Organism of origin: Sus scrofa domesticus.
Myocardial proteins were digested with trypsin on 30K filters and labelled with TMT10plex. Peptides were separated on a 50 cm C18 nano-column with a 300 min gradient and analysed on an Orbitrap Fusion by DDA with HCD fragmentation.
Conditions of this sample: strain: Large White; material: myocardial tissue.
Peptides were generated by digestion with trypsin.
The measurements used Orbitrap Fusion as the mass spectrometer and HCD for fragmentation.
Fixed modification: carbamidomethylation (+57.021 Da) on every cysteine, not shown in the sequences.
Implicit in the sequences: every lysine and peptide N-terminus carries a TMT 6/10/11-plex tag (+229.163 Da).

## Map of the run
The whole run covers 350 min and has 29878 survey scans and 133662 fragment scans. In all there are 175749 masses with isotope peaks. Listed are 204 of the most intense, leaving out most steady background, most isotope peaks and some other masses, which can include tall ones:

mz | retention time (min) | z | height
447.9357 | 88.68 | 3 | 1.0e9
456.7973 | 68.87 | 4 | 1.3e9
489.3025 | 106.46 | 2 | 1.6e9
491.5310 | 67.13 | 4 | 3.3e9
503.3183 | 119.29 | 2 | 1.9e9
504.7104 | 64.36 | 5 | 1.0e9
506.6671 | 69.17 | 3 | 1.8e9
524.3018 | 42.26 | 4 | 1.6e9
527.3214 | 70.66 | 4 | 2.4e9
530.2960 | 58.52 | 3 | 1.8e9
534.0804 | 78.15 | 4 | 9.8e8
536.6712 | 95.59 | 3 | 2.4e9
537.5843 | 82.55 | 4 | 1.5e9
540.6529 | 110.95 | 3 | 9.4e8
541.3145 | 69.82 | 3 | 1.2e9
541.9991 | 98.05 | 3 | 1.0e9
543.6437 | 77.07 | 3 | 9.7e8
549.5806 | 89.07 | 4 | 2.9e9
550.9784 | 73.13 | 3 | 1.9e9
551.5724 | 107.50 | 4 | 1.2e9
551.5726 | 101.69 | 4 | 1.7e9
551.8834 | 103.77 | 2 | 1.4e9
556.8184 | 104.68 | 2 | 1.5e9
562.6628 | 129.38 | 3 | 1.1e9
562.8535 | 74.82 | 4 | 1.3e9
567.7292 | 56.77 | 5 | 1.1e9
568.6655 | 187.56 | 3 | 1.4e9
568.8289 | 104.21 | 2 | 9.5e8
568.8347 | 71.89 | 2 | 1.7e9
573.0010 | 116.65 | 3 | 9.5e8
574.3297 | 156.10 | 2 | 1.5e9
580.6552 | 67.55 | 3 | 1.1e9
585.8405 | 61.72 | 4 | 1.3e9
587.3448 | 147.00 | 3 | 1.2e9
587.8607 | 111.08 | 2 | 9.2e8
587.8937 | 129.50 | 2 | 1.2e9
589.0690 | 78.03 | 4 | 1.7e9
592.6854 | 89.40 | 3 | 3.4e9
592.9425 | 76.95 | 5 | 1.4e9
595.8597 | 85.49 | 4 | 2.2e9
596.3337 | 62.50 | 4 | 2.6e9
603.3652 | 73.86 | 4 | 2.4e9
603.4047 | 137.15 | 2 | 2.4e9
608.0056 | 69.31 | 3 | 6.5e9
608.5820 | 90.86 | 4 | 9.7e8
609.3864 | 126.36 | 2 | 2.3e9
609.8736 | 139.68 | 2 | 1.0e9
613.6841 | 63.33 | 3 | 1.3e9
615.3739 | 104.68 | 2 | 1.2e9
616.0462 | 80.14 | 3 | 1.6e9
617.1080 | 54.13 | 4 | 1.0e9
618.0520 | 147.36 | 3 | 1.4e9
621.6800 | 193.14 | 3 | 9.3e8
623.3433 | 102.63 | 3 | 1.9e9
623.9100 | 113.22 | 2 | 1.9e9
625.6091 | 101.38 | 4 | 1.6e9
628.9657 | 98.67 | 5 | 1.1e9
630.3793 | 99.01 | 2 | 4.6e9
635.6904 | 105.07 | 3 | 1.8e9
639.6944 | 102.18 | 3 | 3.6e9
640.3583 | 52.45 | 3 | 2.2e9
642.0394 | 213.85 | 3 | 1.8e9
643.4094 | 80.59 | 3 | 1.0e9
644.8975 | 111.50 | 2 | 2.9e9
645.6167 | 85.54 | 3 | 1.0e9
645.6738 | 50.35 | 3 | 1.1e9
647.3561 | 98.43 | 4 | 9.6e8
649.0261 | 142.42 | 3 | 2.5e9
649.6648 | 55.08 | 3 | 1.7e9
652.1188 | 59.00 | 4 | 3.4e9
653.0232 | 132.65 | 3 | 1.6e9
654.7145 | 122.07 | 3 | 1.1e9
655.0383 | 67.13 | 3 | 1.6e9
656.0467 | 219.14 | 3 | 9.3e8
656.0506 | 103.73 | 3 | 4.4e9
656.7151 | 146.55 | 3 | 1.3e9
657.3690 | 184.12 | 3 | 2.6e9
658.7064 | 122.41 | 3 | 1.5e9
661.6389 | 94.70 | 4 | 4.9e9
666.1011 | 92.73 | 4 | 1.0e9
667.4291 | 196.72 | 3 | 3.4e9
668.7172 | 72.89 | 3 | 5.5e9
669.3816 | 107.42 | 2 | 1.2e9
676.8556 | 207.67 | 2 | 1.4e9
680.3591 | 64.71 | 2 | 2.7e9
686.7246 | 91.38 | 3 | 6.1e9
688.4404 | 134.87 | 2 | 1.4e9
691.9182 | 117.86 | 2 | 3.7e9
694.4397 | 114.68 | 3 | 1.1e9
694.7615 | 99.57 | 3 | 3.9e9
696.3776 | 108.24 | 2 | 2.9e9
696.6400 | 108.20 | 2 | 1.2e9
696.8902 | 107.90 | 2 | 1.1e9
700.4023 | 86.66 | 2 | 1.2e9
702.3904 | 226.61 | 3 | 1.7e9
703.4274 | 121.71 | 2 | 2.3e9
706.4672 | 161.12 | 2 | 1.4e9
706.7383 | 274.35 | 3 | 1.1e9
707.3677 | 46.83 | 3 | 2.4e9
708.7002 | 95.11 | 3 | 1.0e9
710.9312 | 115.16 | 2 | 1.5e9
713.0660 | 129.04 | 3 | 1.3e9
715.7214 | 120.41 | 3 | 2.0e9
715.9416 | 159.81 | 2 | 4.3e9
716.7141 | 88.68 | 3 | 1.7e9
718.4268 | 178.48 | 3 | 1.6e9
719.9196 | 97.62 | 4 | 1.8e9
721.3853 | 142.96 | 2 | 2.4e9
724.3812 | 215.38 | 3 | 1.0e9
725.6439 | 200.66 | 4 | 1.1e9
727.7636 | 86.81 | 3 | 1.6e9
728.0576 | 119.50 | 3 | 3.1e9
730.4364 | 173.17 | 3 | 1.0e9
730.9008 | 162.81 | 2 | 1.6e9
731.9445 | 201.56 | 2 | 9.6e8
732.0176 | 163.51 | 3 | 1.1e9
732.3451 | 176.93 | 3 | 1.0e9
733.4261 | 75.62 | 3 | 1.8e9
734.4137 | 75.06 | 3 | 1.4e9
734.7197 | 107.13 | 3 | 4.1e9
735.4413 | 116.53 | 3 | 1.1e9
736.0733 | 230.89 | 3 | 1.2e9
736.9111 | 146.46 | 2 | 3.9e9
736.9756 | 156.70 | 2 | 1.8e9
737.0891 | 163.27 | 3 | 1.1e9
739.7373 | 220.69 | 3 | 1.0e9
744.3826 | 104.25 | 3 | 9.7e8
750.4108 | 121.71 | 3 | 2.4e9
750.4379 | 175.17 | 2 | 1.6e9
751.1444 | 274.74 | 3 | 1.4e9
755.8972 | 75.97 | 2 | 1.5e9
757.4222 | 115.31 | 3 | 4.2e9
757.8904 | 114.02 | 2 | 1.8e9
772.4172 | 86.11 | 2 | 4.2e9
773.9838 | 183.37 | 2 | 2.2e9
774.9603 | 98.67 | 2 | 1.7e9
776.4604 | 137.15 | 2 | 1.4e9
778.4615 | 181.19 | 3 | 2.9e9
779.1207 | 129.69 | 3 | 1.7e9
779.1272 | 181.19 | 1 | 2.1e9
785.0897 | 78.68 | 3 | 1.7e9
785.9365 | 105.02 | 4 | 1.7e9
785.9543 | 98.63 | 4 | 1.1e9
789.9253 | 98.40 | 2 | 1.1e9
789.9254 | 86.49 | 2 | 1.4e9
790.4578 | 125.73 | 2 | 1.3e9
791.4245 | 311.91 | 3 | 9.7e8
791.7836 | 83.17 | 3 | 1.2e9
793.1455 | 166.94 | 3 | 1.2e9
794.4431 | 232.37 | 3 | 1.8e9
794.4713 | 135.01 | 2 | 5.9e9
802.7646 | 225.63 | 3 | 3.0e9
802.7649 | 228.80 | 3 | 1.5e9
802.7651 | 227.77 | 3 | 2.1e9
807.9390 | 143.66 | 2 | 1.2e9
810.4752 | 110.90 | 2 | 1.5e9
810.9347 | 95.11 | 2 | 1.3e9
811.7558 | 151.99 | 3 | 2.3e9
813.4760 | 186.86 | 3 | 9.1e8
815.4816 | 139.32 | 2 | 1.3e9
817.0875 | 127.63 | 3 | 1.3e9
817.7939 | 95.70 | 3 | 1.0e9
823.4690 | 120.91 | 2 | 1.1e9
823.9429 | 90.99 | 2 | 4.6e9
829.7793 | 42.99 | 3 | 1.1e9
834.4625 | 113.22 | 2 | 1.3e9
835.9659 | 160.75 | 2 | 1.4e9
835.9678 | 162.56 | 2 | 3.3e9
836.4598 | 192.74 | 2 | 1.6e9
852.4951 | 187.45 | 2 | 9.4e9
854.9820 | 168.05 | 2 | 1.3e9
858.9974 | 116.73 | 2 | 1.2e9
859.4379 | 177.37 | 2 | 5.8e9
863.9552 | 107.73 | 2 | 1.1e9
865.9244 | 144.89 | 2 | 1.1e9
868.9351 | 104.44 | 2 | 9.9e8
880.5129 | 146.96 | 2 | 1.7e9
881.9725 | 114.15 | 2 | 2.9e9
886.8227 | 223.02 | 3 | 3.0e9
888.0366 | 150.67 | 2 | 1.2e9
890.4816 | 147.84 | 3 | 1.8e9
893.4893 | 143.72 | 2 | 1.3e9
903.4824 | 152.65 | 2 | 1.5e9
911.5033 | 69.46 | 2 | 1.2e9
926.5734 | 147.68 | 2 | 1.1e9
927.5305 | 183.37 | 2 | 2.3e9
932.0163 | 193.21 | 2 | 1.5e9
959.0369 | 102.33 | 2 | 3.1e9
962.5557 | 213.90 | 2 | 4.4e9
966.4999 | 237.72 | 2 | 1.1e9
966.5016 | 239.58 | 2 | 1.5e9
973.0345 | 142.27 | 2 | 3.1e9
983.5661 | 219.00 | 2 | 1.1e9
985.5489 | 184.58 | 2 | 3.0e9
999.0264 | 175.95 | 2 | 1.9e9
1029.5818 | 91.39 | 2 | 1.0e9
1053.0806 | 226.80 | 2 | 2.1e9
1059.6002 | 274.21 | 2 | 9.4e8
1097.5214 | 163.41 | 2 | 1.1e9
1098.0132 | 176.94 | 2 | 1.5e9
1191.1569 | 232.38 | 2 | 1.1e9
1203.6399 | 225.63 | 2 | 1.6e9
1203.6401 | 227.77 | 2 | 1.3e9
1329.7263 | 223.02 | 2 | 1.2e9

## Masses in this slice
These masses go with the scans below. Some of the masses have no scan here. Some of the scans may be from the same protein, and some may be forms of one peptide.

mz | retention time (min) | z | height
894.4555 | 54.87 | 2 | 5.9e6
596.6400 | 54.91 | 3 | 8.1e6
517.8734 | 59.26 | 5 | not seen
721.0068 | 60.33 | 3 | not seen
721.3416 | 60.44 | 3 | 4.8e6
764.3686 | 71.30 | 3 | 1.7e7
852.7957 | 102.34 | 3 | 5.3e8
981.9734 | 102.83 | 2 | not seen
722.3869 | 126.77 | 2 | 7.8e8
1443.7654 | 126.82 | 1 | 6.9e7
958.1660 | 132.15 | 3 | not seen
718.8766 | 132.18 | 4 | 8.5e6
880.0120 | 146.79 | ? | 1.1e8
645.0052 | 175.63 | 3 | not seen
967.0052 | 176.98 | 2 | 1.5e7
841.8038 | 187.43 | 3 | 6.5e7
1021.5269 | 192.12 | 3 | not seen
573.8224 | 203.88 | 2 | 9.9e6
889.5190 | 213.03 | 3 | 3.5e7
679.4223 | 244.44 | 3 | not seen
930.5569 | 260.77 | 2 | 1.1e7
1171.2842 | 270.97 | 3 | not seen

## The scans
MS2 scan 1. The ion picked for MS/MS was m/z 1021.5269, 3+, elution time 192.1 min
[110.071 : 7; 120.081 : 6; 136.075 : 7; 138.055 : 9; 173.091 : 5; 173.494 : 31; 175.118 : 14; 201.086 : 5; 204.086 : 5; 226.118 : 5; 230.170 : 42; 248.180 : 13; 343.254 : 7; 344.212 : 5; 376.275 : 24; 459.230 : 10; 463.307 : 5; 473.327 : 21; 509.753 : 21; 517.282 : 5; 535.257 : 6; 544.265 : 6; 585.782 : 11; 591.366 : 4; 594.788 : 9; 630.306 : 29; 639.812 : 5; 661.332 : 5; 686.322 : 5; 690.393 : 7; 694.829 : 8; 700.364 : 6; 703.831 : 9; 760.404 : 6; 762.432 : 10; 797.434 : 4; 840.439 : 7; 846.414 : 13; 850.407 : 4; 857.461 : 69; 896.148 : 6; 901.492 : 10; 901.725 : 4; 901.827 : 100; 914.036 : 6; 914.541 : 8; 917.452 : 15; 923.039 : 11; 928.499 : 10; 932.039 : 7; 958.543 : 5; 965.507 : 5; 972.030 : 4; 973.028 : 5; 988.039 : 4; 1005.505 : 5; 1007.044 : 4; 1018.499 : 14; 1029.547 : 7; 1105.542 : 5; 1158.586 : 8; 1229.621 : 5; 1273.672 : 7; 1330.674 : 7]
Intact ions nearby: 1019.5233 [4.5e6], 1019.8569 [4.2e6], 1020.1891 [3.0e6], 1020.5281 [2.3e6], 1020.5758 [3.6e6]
Match: no reliable match

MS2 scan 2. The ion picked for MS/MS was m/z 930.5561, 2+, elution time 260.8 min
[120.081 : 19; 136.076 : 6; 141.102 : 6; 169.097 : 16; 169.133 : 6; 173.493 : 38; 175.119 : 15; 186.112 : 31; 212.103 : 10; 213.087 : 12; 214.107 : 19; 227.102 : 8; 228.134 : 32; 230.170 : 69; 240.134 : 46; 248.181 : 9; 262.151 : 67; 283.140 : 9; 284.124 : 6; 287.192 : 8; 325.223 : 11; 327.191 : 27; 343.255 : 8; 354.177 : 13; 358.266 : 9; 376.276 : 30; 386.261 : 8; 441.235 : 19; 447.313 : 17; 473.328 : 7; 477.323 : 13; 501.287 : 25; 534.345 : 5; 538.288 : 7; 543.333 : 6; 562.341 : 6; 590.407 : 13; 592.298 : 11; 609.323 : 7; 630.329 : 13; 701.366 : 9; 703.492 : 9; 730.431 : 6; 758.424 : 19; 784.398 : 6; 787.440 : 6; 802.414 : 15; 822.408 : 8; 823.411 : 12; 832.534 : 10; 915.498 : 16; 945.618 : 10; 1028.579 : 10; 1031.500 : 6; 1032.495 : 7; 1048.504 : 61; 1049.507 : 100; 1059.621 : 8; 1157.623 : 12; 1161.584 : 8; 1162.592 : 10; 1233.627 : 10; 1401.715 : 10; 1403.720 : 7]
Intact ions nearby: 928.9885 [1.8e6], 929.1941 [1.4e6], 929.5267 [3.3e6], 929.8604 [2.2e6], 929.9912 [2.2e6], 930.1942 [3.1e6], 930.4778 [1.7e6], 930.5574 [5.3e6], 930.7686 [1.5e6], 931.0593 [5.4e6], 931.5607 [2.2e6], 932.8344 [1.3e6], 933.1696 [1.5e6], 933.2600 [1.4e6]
Match: GVDEATIIEILTK (0.99)
From: a variant or close relative of Annexin A1 (ANXA1, P19619)
Assignments: 376.276 = y1 | 477.323 = y2 | 590.407 = y3 | 703.492 = y4 | 832.534 = y5 | 945.618 = y6 | 287.192 = b1 | 386.261 = b2 | 501.287 = b3 | 630.329 = b4 | 701.366 = b5 | 802.414 = b6 | 915.498 = b7 | 1028.579 = b8 | 1157.623 = b9 | 784.398 = b6-18 | 358.266 = a2 | 230.170 = whole tag

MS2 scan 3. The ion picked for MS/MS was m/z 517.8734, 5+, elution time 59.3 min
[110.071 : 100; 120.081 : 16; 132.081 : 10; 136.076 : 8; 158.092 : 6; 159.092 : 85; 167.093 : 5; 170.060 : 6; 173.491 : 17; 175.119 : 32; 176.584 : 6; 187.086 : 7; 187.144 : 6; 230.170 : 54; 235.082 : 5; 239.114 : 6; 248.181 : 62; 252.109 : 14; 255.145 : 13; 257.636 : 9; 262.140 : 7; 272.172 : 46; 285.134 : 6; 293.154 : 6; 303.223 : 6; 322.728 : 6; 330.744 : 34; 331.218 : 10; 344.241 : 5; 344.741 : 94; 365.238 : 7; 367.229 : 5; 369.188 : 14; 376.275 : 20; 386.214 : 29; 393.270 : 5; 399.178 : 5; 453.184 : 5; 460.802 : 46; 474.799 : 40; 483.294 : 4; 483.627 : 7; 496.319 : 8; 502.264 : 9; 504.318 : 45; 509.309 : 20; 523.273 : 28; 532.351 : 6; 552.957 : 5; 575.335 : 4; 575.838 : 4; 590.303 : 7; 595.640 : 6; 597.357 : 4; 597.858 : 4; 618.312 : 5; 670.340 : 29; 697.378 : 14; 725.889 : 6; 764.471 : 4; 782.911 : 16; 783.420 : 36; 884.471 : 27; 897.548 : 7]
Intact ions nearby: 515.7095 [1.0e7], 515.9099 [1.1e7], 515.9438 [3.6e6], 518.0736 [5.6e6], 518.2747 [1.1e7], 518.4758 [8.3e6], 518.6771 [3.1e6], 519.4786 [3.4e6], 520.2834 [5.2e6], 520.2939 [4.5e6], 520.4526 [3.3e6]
Match: TKPYSWGDGNHTLFHNPR (0.99)
From: Cytochrome c oxidase subunit (COX6A2, A0A8D0PWV3)
Assignments: 175.119 = y1 | 272.172 = y2 | 386.214 = y3 | 523.273 = y4 | 262.140 = y4(2+) | 670.340 = y5 | 783.420 = y6 | 884.471 = y7 | 331.218 = b1 | 344.741 = b2(2+) | 393.270 = b3(2+) | 474.799 = b4(2+) | 697.378 = b8(2+) | 725.889 = b9(2+) | 782.911 = b10(2+) | 158.092 = y1-17 | 255.145 = y2-17 | 369.188 = y3-17 | 502.264 = y8-18(2+) | 509.309 = b5-18(2+) | 303.223 = a1 | 239.114 = internal-HT | 252.109 = internal-NH | 285.134 = internal-FH | 399.178 = internal-FHN | 110.071 = imm(H) | 120.081 = imm(F) | 136.076 = imm(Y) | 159.092 = imm(W) | 230.170 = whole tag

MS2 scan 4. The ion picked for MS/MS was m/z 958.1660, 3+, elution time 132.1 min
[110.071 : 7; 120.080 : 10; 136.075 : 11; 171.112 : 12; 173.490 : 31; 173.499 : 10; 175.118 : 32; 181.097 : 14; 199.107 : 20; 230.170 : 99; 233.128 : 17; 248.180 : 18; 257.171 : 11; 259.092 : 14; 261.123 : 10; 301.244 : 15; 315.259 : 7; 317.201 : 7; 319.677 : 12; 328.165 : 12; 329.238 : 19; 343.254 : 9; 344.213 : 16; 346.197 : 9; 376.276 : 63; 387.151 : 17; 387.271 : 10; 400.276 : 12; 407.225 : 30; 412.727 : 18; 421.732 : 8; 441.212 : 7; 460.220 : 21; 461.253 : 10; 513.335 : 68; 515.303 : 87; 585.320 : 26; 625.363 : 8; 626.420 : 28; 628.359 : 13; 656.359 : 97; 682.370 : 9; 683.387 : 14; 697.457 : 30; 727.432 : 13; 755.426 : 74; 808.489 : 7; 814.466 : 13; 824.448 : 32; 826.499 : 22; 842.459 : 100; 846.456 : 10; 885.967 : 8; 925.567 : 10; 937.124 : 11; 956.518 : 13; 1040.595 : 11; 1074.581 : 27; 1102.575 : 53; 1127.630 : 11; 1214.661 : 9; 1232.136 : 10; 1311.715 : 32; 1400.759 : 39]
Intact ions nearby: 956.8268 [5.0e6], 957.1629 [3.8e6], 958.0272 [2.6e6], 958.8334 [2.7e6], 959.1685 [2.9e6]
Match: GGPGSAVSPYPTFNPSSDVEALHK (0.99)
From: a variant or close relative of Annexin A1 (ANXA1, P19619)
Assignments: 376.276 = y1 | 513.335 = y2 | 257.171 = y2(2+) | 626.420 = y3 | 697.457 = y4 | 826.499 = y5 | 925.567 = y6 | 1040.595 = y7 | 1127.630 = y8 | 1214.661 = y9 | 1311.715 = y10 | 885.967 = y14(2+) | 344.213 = b2 | 585.320 = b5 | 656.359 = b6 | 755.426 = b7 | 842.459 = b8 | 1102.575 = b10 | 808.489 = y5-18 | 824.448 = b8-18 | 628.359 = a6 | 727.432 = a7 | 814.466 = a8 | 1074.581 = a10 | 171.112 = internal-AV | 181.097 = internal-PT-18 | 199.107 = internal-PT | 233.128 = internal-PY-28 | 261.123 = internal-PY | 387.151 = internal-PSSD | 460.220 = internal-PTFN | 110.071 = imm(H) | 120.080 = imm(F) | 136.075 = imm(Y) | 230.170 = whole tag

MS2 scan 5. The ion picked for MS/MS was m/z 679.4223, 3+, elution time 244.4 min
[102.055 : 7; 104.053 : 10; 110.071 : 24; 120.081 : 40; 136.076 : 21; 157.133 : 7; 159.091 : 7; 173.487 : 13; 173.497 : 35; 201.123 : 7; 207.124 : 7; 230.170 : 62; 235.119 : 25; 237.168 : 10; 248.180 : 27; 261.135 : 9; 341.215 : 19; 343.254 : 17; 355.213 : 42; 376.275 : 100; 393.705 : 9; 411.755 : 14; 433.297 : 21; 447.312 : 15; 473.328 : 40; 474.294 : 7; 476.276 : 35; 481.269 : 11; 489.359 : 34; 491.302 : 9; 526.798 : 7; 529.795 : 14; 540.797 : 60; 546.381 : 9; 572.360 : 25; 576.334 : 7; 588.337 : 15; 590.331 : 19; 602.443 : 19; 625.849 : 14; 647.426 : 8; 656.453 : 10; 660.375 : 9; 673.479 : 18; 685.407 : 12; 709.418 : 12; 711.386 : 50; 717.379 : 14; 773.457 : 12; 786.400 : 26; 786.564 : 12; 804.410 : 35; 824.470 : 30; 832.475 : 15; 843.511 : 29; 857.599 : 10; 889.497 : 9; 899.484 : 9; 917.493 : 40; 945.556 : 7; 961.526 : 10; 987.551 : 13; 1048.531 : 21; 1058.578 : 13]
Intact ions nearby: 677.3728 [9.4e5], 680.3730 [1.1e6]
Match: ALTGHLEEVALALLK (0.98)
From: Annexin A1 (ANXA1, P19619)
Assignments: 376.275 = y1 | 489.359 = y2 | 602.443 = y3 | 673.479 = y4 | 786.564 = y5 | 857.599 = y6 | 572.360 = b4 | 709.418 = b5 | 355.213 = b5(2+) | 411.755 = b6(2+) | 476.276 = b7(2+) | 540.797 = b8(2+) | 590.331 = b9(2+) | 625.849 = b10(2+) | 656.453 = y4-17 | 102.055 = imm(E) | 110.071 = imm(H) | 230.170 = whole tag

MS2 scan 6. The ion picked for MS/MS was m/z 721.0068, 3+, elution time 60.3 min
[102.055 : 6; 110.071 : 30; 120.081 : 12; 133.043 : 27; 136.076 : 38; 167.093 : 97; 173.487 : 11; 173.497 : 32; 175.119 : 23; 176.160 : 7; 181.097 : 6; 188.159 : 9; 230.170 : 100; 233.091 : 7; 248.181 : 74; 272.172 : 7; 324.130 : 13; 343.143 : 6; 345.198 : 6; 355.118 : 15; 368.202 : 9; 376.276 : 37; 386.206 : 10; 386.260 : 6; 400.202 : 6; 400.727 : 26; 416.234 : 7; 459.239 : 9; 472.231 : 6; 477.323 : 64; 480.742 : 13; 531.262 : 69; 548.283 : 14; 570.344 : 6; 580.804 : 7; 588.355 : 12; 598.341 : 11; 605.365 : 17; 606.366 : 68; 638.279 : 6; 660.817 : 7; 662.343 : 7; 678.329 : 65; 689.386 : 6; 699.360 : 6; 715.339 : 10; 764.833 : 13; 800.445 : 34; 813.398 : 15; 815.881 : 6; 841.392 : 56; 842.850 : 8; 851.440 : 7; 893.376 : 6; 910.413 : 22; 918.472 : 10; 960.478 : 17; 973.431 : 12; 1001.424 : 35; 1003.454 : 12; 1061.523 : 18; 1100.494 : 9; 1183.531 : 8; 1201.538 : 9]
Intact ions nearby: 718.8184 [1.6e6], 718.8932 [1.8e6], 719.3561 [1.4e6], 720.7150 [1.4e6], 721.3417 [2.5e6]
Match: M(+15.99)CTNFHFENEETK (0.99)
From: Gasdermin-A-like (A0A8D1CQM9)
Assignments: 376.276 = y1 | 477.323 = y2 | 606.366 = y3 | 638.279 = b3 | 1183.531 = b7 | 842.850 = b11(2+) | 893.376 = b12(2+) | 588.355 = y3-18 | 960.478 = y6-18 | 480.742 = y6-18(2+) | 715.339 = p-17(3+) | 102.055 = imm(E) | 110.071 = imm(H) | 120.081 = imm(F) | 133.043 = imm(C(cam)) | 230.170 = whole tag

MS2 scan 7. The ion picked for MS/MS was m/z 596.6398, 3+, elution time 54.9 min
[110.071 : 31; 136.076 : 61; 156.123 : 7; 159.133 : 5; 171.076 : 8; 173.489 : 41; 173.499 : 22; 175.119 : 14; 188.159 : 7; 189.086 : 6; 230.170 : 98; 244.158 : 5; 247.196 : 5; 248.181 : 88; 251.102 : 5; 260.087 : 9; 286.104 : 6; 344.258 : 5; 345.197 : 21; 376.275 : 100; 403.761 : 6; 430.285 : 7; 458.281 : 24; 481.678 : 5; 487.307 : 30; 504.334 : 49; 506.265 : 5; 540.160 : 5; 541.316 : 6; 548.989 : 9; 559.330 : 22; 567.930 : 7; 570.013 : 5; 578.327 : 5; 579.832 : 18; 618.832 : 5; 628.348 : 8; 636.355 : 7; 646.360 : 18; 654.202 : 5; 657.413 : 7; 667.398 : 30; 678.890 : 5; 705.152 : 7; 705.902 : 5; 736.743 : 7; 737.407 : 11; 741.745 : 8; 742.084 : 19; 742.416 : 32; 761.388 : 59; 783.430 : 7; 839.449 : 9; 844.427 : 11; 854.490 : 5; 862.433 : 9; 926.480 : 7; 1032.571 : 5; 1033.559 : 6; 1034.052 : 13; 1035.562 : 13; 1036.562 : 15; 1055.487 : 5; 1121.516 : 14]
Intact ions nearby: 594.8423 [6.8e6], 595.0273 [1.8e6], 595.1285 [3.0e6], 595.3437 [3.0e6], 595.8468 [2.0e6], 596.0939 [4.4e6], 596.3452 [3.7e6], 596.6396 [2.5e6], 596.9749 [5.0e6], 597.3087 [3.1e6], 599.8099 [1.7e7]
Match: DITSDTSGDYQK (0.99)
From: Annexin A1 (ANXA1, P19619)
Assignments: 376.275 = y1 | 504.334 = y2 | 667.398 = y3 | 839.449 = y5 | 926.480 = y6 | 345.197 = b1 | 458.281 = b2 | 559.330 = b3 | 646.360 = b4 | 761.388 = b5 | 862.433 = b6 | 1121.516 = b9 | 487.307 = y2-17 | 244.158 = y2-17(2+) | 541.316 = b3-18 | 628.348 = b4-18 | 844.427 = b6-18 | 430.285 = a2 | 171.076 = internal-TS-18 | 189.086 = internal-TS | 260.087 = internal-SGD | 136.076 = imm(Y) | 230.170 = whole tag

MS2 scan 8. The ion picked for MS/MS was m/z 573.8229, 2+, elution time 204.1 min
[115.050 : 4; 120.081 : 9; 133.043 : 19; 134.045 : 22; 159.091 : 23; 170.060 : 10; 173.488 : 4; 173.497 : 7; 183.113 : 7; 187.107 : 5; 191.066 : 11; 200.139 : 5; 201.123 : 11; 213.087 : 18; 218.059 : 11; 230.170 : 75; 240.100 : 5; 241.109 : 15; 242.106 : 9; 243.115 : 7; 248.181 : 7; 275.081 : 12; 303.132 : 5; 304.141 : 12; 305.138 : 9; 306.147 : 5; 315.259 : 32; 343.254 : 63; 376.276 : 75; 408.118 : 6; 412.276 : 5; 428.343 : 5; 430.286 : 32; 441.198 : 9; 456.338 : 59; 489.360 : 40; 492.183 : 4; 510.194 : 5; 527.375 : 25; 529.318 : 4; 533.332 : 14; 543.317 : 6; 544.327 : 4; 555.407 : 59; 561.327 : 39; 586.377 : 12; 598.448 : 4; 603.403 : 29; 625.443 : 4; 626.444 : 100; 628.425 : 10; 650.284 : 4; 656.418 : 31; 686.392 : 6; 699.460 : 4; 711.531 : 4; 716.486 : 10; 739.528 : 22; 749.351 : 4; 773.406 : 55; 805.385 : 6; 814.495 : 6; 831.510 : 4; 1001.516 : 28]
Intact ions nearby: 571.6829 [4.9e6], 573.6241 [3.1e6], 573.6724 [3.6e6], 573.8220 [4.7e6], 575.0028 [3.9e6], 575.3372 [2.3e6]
Match: ILVALCGGD (0.99)
From: Annexin A1 (ANXA1, P19619)
Assignments: 134.045 = y1 | 191.066 = y2 | 408.118 = y4 | 343.254 = b1 | 456.338 = b2 | 555.407 = b3 | 626.444 = b4 | 739.528 = b5 | 315.259 = a1 | 428.343 = a2 | 598.448 = a4 | 711.531 = a5 | 275.081 = internal-CGG | 133.043 = imm(C(cam)) | 230.170 = whole tag

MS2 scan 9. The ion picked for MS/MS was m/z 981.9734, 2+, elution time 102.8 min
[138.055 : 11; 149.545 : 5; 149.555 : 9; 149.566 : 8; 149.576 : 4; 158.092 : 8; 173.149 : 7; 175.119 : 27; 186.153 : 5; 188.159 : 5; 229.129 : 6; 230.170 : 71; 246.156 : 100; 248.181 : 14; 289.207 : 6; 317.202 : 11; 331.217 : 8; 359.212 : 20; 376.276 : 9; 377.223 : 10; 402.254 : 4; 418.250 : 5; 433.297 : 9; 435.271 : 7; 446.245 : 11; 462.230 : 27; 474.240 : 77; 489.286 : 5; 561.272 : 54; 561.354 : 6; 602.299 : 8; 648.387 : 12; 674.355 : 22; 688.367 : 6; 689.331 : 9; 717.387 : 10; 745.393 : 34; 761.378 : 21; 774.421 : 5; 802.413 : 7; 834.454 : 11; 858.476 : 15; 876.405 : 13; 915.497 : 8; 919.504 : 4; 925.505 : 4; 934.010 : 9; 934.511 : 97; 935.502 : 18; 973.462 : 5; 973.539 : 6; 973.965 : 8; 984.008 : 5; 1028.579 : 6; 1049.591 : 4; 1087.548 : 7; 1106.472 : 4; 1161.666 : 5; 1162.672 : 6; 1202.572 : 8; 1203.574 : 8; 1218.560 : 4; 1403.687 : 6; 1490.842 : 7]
Match: SEDLAINDDLADTDAR (0.99)
From: Annexin A1 (ANXA1, P19619)
Assignments: 175.119 = y1 | 246.156 = y2 | 462.230 = y4 | 761.378 = y7 | 876.405 = y8 | 1218.560 = y11 | 317.202 = b1 | 446.245 = b2 | 561.272 = b3 | 674.355 = b4 | 745.393 = b5 | 858.476 = b6 | 1087.548 = b8 | 1202.572 = b9 | 158.092 = y1-17 | 229.129 = y2-17 | 289.207 = a1 | 418.250 = a2 | 973.462 = p-17(2+) | 230.170 = whole tag | 973.965 = p-17(2+)+i | 1203.574 = b9+i

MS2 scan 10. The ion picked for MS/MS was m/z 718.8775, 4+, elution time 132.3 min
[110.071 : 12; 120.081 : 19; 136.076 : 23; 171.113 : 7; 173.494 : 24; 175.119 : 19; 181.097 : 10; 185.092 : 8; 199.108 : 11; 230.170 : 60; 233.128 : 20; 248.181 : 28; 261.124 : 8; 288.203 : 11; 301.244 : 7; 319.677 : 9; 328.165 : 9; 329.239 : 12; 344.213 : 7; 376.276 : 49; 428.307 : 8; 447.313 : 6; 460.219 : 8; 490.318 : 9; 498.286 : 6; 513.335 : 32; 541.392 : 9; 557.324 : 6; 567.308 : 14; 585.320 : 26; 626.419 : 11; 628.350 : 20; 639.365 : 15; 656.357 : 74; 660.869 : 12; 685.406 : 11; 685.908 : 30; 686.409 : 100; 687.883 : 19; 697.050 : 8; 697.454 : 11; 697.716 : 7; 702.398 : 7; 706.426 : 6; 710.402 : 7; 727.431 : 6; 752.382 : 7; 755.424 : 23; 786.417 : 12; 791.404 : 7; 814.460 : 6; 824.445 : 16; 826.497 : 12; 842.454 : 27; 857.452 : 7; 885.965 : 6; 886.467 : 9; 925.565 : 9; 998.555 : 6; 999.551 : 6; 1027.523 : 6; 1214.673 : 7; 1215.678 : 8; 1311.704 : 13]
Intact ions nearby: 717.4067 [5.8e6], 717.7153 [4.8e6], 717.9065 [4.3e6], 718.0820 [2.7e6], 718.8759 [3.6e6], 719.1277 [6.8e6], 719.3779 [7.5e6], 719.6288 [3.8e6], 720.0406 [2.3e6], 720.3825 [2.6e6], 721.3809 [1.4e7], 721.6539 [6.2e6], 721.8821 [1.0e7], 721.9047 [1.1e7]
Same neutral mass as scan 4, in a different charge state and at about the same time. Shared peaks include that scan's y1, y2, y3, y4, y5, y6, y10 and y14(2+).
Match: GGPGSAVSPYPTFNPSSDVEALHK (0.99)
From: a variant or close relative of Annexin A1 (ANXA1, P19619)
Assignments: 376.276 = y1 | 513.335 = y2 | 626.419 = y3 | 697.454 = y4 | 826.497 = y5 | 925.565 = y6 | 1311.704 = y10 | 885.965 = y14(2+) | 344.213 = b2 | 498.286 = b4 | 585.320 = b5 | 656.357 = b6 | 755.424 = b7 | 842.454 = b8 | 567.308 = b5-18 | 824.445 = b8-18 | 557.324 = a5 | 727.431 = a7 | 814.460 = a8 | 460.219 = internal-PTFN | 110.071 = imm(H) | 120.081 = imm(F) | 136.076 = imm(Y) | 230.170 = whole tag | 886.467 = y14(2+)+i

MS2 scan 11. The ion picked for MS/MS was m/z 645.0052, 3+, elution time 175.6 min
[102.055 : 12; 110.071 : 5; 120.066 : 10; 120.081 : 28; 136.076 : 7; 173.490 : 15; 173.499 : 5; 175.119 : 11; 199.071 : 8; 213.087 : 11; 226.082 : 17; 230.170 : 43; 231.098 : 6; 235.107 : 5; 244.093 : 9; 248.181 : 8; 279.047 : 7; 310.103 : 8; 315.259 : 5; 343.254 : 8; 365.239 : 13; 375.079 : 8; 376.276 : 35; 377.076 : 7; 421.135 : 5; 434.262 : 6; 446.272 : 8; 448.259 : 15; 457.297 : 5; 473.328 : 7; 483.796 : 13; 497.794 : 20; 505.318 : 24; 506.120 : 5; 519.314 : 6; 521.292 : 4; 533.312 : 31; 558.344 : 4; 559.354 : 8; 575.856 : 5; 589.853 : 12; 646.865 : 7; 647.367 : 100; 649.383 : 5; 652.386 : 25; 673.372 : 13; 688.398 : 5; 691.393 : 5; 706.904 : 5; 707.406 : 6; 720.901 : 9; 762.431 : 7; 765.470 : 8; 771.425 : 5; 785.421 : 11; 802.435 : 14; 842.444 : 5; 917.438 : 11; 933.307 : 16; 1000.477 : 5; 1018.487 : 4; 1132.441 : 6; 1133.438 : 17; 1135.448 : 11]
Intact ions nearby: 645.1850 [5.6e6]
Match: GLGTDEDTLNEILASR (0.90)
From: Annexin A1 (ANXA1, P19619)
Assignments: 175.119 = y1 | 446.272 = y4 | 559.354 = y5 | 688.398 = y6 | 802.435 = y7 | 457.297 = b3 | 558.344 = b4 | 673.372 = b5 | 917.438 = b7 | 1018.487 = b8 | 785.421 = y7-17 | 1000.477 = b8-18 | 102.055 = imm(E) | 230.170 = whole tag

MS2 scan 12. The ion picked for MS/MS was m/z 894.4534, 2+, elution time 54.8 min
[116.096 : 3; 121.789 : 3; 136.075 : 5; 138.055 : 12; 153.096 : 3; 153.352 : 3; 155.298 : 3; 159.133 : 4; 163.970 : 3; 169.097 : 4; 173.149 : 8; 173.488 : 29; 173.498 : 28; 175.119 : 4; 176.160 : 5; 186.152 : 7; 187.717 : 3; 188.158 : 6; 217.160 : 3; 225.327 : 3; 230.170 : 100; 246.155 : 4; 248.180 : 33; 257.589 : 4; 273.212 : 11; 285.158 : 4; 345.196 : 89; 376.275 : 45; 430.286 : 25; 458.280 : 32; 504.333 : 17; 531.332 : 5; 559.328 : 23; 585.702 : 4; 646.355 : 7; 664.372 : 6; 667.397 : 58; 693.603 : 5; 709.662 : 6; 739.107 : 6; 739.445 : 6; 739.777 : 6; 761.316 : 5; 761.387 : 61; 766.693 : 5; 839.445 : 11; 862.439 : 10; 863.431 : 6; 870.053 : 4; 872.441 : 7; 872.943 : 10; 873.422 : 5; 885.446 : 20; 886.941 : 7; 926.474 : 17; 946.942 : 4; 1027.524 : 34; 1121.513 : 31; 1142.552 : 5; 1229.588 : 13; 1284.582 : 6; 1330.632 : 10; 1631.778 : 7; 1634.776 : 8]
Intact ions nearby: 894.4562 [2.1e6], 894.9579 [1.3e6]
The same neutral mass as scan 7, in a different charge state and at about the same time. Shared peaks include that scan's b5, b6, b9, y1, y2, y3, y5 and y6.
Match: DITSDTSGDYQK (0.99)
From: Annexin A1 (ANXA1, P19619)
Assignments: 376.275 = y1 | 504.333 = y2 | 667.397 = y3 | 839.445 = y5 | 926.474 = y6 | 1027.524 = y7 | 1142.552 = y8 | 1229.588 = y9 | 1330.632 = y10 | 345.196 = b1 | 458.280 = b2 | 559.328 = b3 | 646.355 = b4 | 761.387 = b5 | 862.439 = b6 | 1121.513 = b9 | 1284.582 = b10 | 430.286 = a2 | 531.332 = a3 | 885.446 = p-18(2+) | 136.075 = imm(Y) | 230.170 = whole tag

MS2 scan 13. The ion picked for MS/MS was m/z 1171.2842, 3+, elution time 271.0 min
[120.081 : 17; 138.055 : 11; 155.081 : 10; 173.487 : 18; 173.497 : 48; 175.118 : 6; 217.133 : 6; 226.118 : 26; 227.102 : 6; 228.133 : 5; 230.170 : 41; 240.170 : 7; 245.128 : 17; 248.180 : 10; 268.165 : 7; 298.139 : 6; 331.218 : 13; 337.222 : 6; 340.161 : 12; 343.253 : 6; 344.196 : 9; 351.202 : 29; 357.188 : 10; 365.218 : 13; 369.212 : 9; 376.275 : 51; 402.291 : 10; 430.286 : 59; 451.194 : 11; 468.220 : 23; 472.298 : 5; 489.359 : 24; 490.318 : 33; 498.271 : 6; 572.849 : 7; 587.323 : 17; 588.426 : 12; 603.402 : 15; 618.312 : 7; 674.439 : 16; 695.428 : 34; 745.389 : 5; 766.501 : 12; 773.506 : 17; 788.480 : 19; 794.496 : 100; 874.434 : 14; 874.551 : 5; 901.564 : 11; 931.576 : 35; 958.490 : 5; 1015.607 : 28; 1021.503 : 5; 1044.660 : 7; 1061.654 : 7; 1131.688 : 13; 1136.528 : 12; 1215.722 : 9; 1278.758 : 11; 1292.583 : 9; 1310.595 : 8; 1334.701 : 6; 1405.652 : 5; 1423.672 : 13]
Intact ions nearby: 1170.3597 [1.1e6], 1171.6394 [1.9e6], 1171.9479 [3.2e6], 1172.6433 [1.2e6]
Match: LEDGTEFDSSLPQNQPFVFSLGTGQVIK (0.99)
From: peptidylprolyl isomerase (FKBP2, A0A8D1UYF8)
Assignments: 376.275 = y1 | 489.359 = y2 | 588.426 = y3 | 773.506 = y5 | 874.551 = y6 | 931.576 = y7 | 1044.660 = y8 | 1131.688 = y9 | 1278.758 = y10 | 343.253 = b1 | 472.298 = b2 | 587.323 = b3 | 745.389 = b5 | 874.434 = b6 | 1021.503 = b7 | 1136.528 = b8 | 1310.595 = b10 | 1423.672 = b11 | 1292.583 = b10-18 | 340.161 = internal-PQN | 344.196 = internal-PFV | 468.220 = internal-PQNQ | 120.081 = imm(F) | 230.170 = whole tag
Probable second peptide in the scan: TVPPAVPGITFLSGGQSEEEASINLNAINK (3+), giving 430.286 = b2 | 490.318 = y2 | 603.402 = y3 | 674.439 = y4 | 695.428 = b5 | 788.480 = y5 | 794.496 = b6 | 901.564 = y6 | 1015.607 = y7 | 1061.654 = b9 | 1215.722 = y9

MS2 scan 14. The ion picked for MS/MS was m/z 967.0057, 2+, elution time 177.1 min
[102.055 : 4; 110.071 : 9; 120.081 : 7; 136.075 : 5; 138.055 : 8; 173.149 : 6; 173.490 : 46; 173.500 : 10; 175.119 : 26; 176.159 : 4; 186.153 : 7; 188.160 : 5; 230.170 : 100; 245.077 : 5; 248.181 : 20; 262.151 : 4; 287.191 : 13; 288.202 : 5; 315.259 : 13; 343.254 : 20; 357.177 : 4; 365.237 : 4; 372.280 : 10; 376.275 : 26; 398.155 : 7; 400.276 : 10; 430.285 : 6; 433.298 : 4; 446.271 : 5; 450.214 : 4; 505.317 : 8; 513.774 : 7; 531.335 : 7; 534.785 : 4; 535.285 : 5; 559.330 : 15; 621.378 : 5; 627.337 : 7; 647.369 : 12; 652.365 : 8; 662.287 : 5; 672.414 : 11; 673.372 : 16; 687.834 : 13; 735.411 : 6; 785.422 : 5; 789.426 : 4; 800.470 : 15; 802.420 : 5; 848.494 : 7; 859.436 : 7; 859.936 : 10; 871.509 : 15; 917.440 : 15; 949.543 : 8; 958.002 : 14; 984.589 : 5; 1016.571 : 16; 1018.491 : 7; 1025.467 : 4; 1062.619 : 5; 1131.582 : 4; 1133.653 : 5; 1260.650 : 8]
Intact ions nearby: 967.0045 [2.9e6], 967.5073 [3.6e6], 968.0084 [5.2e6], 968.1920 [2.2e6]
Same neutral mass as scan 11, in a different charge state. The peaks in common include scan 11's b5, b7, b8, y1 and y4.
Match: GLGTDEDTLNEILASR (0.99)
From: Annexin A1 (ANXA1, P19619)
Assignments: 175.119 = y1 | 262.151 = y2 | 446.271 = y4 | 1016.571 = y9 | 1260.650 = y11 | 287.191 = b1 | 400.276 = b2 | 673.372 = b5 | 802.420 = b6 | 917.440 = b7 | 1018.491 = b8 | 1131.582 = b9 | 785.422 = y7-17 | 372.280 = a2 | 958.002 = p-18(2+) | 357.177 = internal-LNE | 102.055 = imm(E) | 230.170 = whole tag
Probable second peptide in the scan: LSEIQALTLTEEK (2+), giving 376.275 = y1 | 430.285 = b2 | 505.317 = y2 | 559.330 = b3 | 672.414 = b4 | 735.411 = y4 | 800.470 = b5 | 848.494 = y5 | 871.509 = b6 | 949.543 = y6 | 984.589 = b7 | 1062.619 = y7

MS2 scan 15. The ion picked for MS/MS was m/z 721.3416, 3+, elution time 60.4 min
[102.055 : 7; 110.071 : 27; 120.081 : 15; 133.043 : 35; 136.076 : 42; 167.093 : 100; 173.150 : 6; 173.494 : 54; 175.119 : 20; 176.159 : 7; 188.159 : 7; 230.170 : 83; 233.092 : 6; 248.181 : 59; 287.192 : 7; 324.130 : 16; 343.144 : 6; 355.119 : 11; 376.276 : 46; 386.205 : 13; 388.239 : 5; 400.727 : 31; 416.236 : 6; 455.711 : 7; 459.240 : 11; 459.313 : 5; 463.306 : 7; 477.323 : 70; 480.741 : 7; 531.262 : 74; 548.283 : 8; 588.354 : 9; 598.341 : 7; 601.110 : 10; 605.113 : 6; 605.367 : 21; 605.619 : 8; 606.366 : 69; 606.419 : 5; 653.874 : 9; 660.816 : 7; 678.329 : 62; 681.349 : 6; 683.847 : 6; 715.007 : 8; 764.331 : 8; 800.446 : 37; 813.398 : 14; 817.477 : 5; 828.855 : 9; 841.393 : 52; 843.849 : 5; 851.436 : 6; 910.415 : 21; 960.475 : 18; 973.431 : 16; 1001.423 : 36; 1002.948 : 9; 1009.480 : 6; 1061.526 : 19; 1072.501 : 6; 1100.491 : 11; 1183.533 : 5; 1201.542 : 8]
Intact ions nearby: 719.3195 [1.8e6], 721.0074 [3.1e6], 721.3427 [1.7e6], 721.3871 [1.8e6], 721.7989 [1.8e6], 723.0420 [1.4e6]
Match: M(+15.99)CTNFHFENEETK at M+1 (0.40)
From: Gasdermin-A-like (A0A8D1CQM9), if the peptide is right
Assignments: 376.276 = y1 | 477.323 = y2 | 606.366 = y3 | 1183.533 = b7 | 459.313 = y2-18 | 588.354 = y3-18 | 960.475 = y6-18 | 480.741 = y6-18(2+) | 715.007 = p-18(3+) | 102.055 = imm(E) | 110.071 = imm(H) | 120.081 = imm(F) | 133.043 = imm(C(cam)) | 230.170 = whole tag

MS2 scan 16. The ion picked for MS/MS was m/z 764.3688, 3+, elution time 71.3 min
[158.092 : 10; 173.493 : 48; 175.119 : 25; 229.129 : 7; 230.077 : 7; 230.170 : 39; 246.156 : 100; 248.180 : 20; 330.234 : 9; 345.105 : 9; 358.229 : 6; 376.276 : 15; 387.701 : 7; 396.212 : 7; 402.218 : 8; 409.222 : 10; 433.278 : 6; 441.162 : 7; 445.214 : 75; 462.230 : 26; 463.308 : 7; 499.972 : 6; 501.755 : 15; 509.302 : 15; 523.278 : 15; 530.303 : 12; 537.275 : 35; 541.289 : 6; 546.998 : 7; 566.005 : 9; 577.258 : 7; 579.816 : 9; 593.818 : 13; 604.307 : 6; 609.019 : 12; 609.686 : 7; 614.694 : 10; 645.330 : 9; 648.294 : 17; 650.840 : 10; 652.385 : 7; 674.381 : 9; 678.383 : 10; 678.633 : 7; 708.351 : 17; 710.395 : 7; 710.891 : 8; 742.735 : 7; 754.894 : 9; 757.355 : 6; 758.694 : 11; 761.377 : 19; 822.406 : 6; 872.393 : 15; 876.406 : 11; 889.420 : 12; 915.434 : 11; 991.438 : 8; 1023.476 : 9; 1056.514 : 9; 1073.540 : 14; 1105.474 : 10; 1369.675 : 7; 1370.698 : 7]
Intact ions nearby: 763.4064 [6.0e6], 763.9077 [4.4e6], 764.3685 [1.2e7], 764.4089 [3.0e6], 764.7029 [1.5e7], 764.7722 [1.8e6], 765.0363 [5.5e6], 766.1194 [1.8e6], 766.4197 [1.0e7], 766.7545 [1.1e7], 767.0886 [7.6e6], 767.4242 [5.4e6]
Against scan 9, the neutral mass is about 328.15 Da heavier. The peaks in common include scan 9's y1, y2, y4, y7 and y8. Shifted by that mass: that scan's b3 to 889.420 (b6 here), b5 to 1073.540 (b8 here).
Match: GDRSEDLAINDDLADTDAR (0.99)
From: Annexin A1 (ANXA1, P19619)
Assignments: 175.119 = y1 | 246.156 = y2 | 462.230 = y4 | 577.258 = y5 | 648.294 = y6 | 761.377 = y7 | 876.406 = y8 | 991.438 = y9 | 1105.474 = y10 | 402.218 = b2 | 387.701 = b5(2+) | 889.420 = b6 | 445.214 = b6(2+) | 501.755 = b7(2+) | 1073.540 = b8 | 537.275 = b8(2+) | 593.818 = b9(2+) | 650.840 = b10(2+) | 708.351 = b11(2+) | 822.406 = b13(2+) | 915.434 = b15(2+) | 1023.476 = b17(2+) | 158.092 = y1-17 | 229.129 = y2-17 | 541.289 = b3-17 | 872.393 = b6-17 | 1056.514 = b8-17 | 758.694 = p-17(3+) | 230.077 = internal-ND | 345.105 = internal-NDD | 230.170 = whole tag

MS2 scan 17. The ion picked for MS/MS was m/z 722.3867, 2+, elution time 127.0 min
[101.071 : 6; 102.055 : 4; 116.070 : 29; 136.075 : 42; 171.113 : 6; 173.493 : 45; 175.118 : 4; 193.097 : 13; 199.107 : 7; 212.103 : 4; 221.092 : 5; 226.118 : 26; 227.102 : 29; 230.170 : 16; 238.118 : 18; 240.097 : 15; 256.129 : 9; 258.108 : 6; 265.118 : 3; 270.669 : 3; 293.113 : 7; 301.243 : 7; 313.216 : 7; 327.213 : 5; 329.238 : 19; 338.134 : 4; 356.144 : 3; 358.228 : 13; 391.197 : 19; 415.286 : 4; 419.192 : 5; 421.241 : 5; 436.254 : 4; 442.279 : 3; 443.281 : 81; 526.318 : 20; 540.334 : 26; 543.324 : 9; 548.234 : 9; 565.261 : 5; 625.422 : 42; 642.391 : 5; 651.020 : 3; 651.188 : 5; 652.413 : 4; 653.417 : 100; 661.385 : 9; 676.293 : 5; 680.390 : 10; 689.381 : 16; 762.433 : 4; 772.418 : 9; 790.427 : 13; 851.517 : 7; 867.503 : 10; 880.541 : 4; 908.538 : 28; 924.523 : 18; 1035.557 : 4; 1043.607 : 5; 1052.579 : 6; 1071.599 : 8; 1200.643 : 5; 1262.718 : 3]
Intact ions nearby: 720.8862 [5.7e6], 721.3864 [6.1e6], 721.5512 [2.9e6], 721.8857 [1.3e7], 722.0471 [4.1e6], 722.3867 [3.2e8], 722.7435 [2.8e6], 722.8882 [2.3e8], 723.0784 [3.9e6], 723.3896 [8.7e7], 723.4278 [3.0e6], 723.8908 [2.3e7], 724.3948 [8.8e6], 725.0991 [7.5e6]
Match: VNPLPTGYEQP (0.99)
From: Cytochrome c oxidase subunit (COX6A2, A0A8D0PWV3)
Assignments: 116.070 = y1 | 329.238 = b1 | 443.281 = b2 | 540.334 = b3 | 653.417 = b4 | 851.517 = b6 | 908.538 = b7 | 1071.599 = b8 | 1200.643 = b9 | 226.118 = y2-18 | 227.102 = y2-17 | 356.144 = y3-17 | 676.293 = y6-18 | 301.243 = a1 | 415.286 = a2 | 625.422 = a4 | 880.541 = a7 | 1043.607 = a8 | 171.113 = internal-PT-28 | 193.097 = internal-GY-28 | 199.107 = internal-PT | 212.103 = internal-NP | 221.092 = internal-GY | 238.118 = internal-PTG-18 | 240.097 = internal-EQ-18 | 256.129 = internal-PTG | 258.108 = internal-EQ | 265.118 = internal-YE-28 | 293.113 = internal-YE | 419.192 = internal-PTGY | 548.234 = internal-PTGYE | 101.071 = imm(Q) | 102.055 = imm(E) | 136.075 = imm(Y) | 230.170 = whole tag

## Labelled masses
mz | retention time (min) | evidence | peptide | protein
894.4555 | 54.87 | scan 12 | DITSDTSGDYQK | ANXA1
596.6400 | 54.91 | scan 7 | DITSDTSGDYQK | ANXA1
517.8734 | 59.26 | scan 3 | TKPYSWGDGNHTLFHNPR | COX6A2
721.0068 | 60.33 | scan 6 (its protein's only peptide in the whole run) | M(+15.99)CTNFHFENEETK | Gasdermin-A-like (A0A8D1CQM9) (rests on one peptide)
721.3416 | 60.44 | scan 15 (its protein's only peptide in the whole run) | M(+15.99)CTNFHFENEETK at M+1 (only a guess) | Gasdermin-A-like (A0A8D1CQM9), if the peptide is right (rests on one peptide)
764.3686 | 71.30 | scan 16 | GDRSEDLAINDDLADTDAR | ANXA1
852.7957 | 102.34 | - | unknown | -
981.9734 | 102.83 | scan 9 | SEDLAINDDLADTDAR | ANXA1
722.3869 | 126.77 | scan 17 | VNPLPTGYEQP | COX6A2
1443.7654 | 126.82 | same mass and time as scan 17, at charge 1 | VNPLPTGYEQP | COX6A2
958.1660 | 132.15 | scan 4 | GGPGSAVSPYPTFNPSSDVEALHK | a variant or close relative of ANXA1
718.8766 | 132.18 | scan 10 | GGPGSAVSPYPTFNPSSDVEALHK | a variant or close relative of ANXA1
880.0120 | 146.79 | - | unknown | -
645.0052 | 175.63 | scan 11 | GLGTDEDTLNEILASR | ANXA1
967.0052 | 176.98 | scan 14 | GLGTDEDTLNEILASR | ANXA1
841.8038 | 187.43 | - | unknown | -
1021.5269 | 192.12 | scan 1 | unknown | -
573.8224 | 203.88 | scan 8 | ILVALCGGD | ANXA1
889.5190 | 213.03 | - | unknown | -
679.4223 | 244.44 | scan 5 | ALTGHLEEVALALLK | ANXA1
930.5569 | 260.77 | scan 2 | GVDEATIIEILTK | a variant or close relative of ANXA1
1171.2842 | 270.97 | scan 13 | LEDGTEFDSSLPQNQPFVFSLGTGQVIK | FKBP2

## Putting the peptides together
- Scans 2, 4, 5, 7, 8, 9, 10, 11, 12, 14 and 16: 8 peptides of Annexin A1 (ANXA1, P19619) or of its close relatives.
- Scans 3 and 17: 2 peptides of Cytochrome c oxidase subunit (COX6A2, A0A8D0PWV3). These scans cover residues 136-164 of its 164 residues.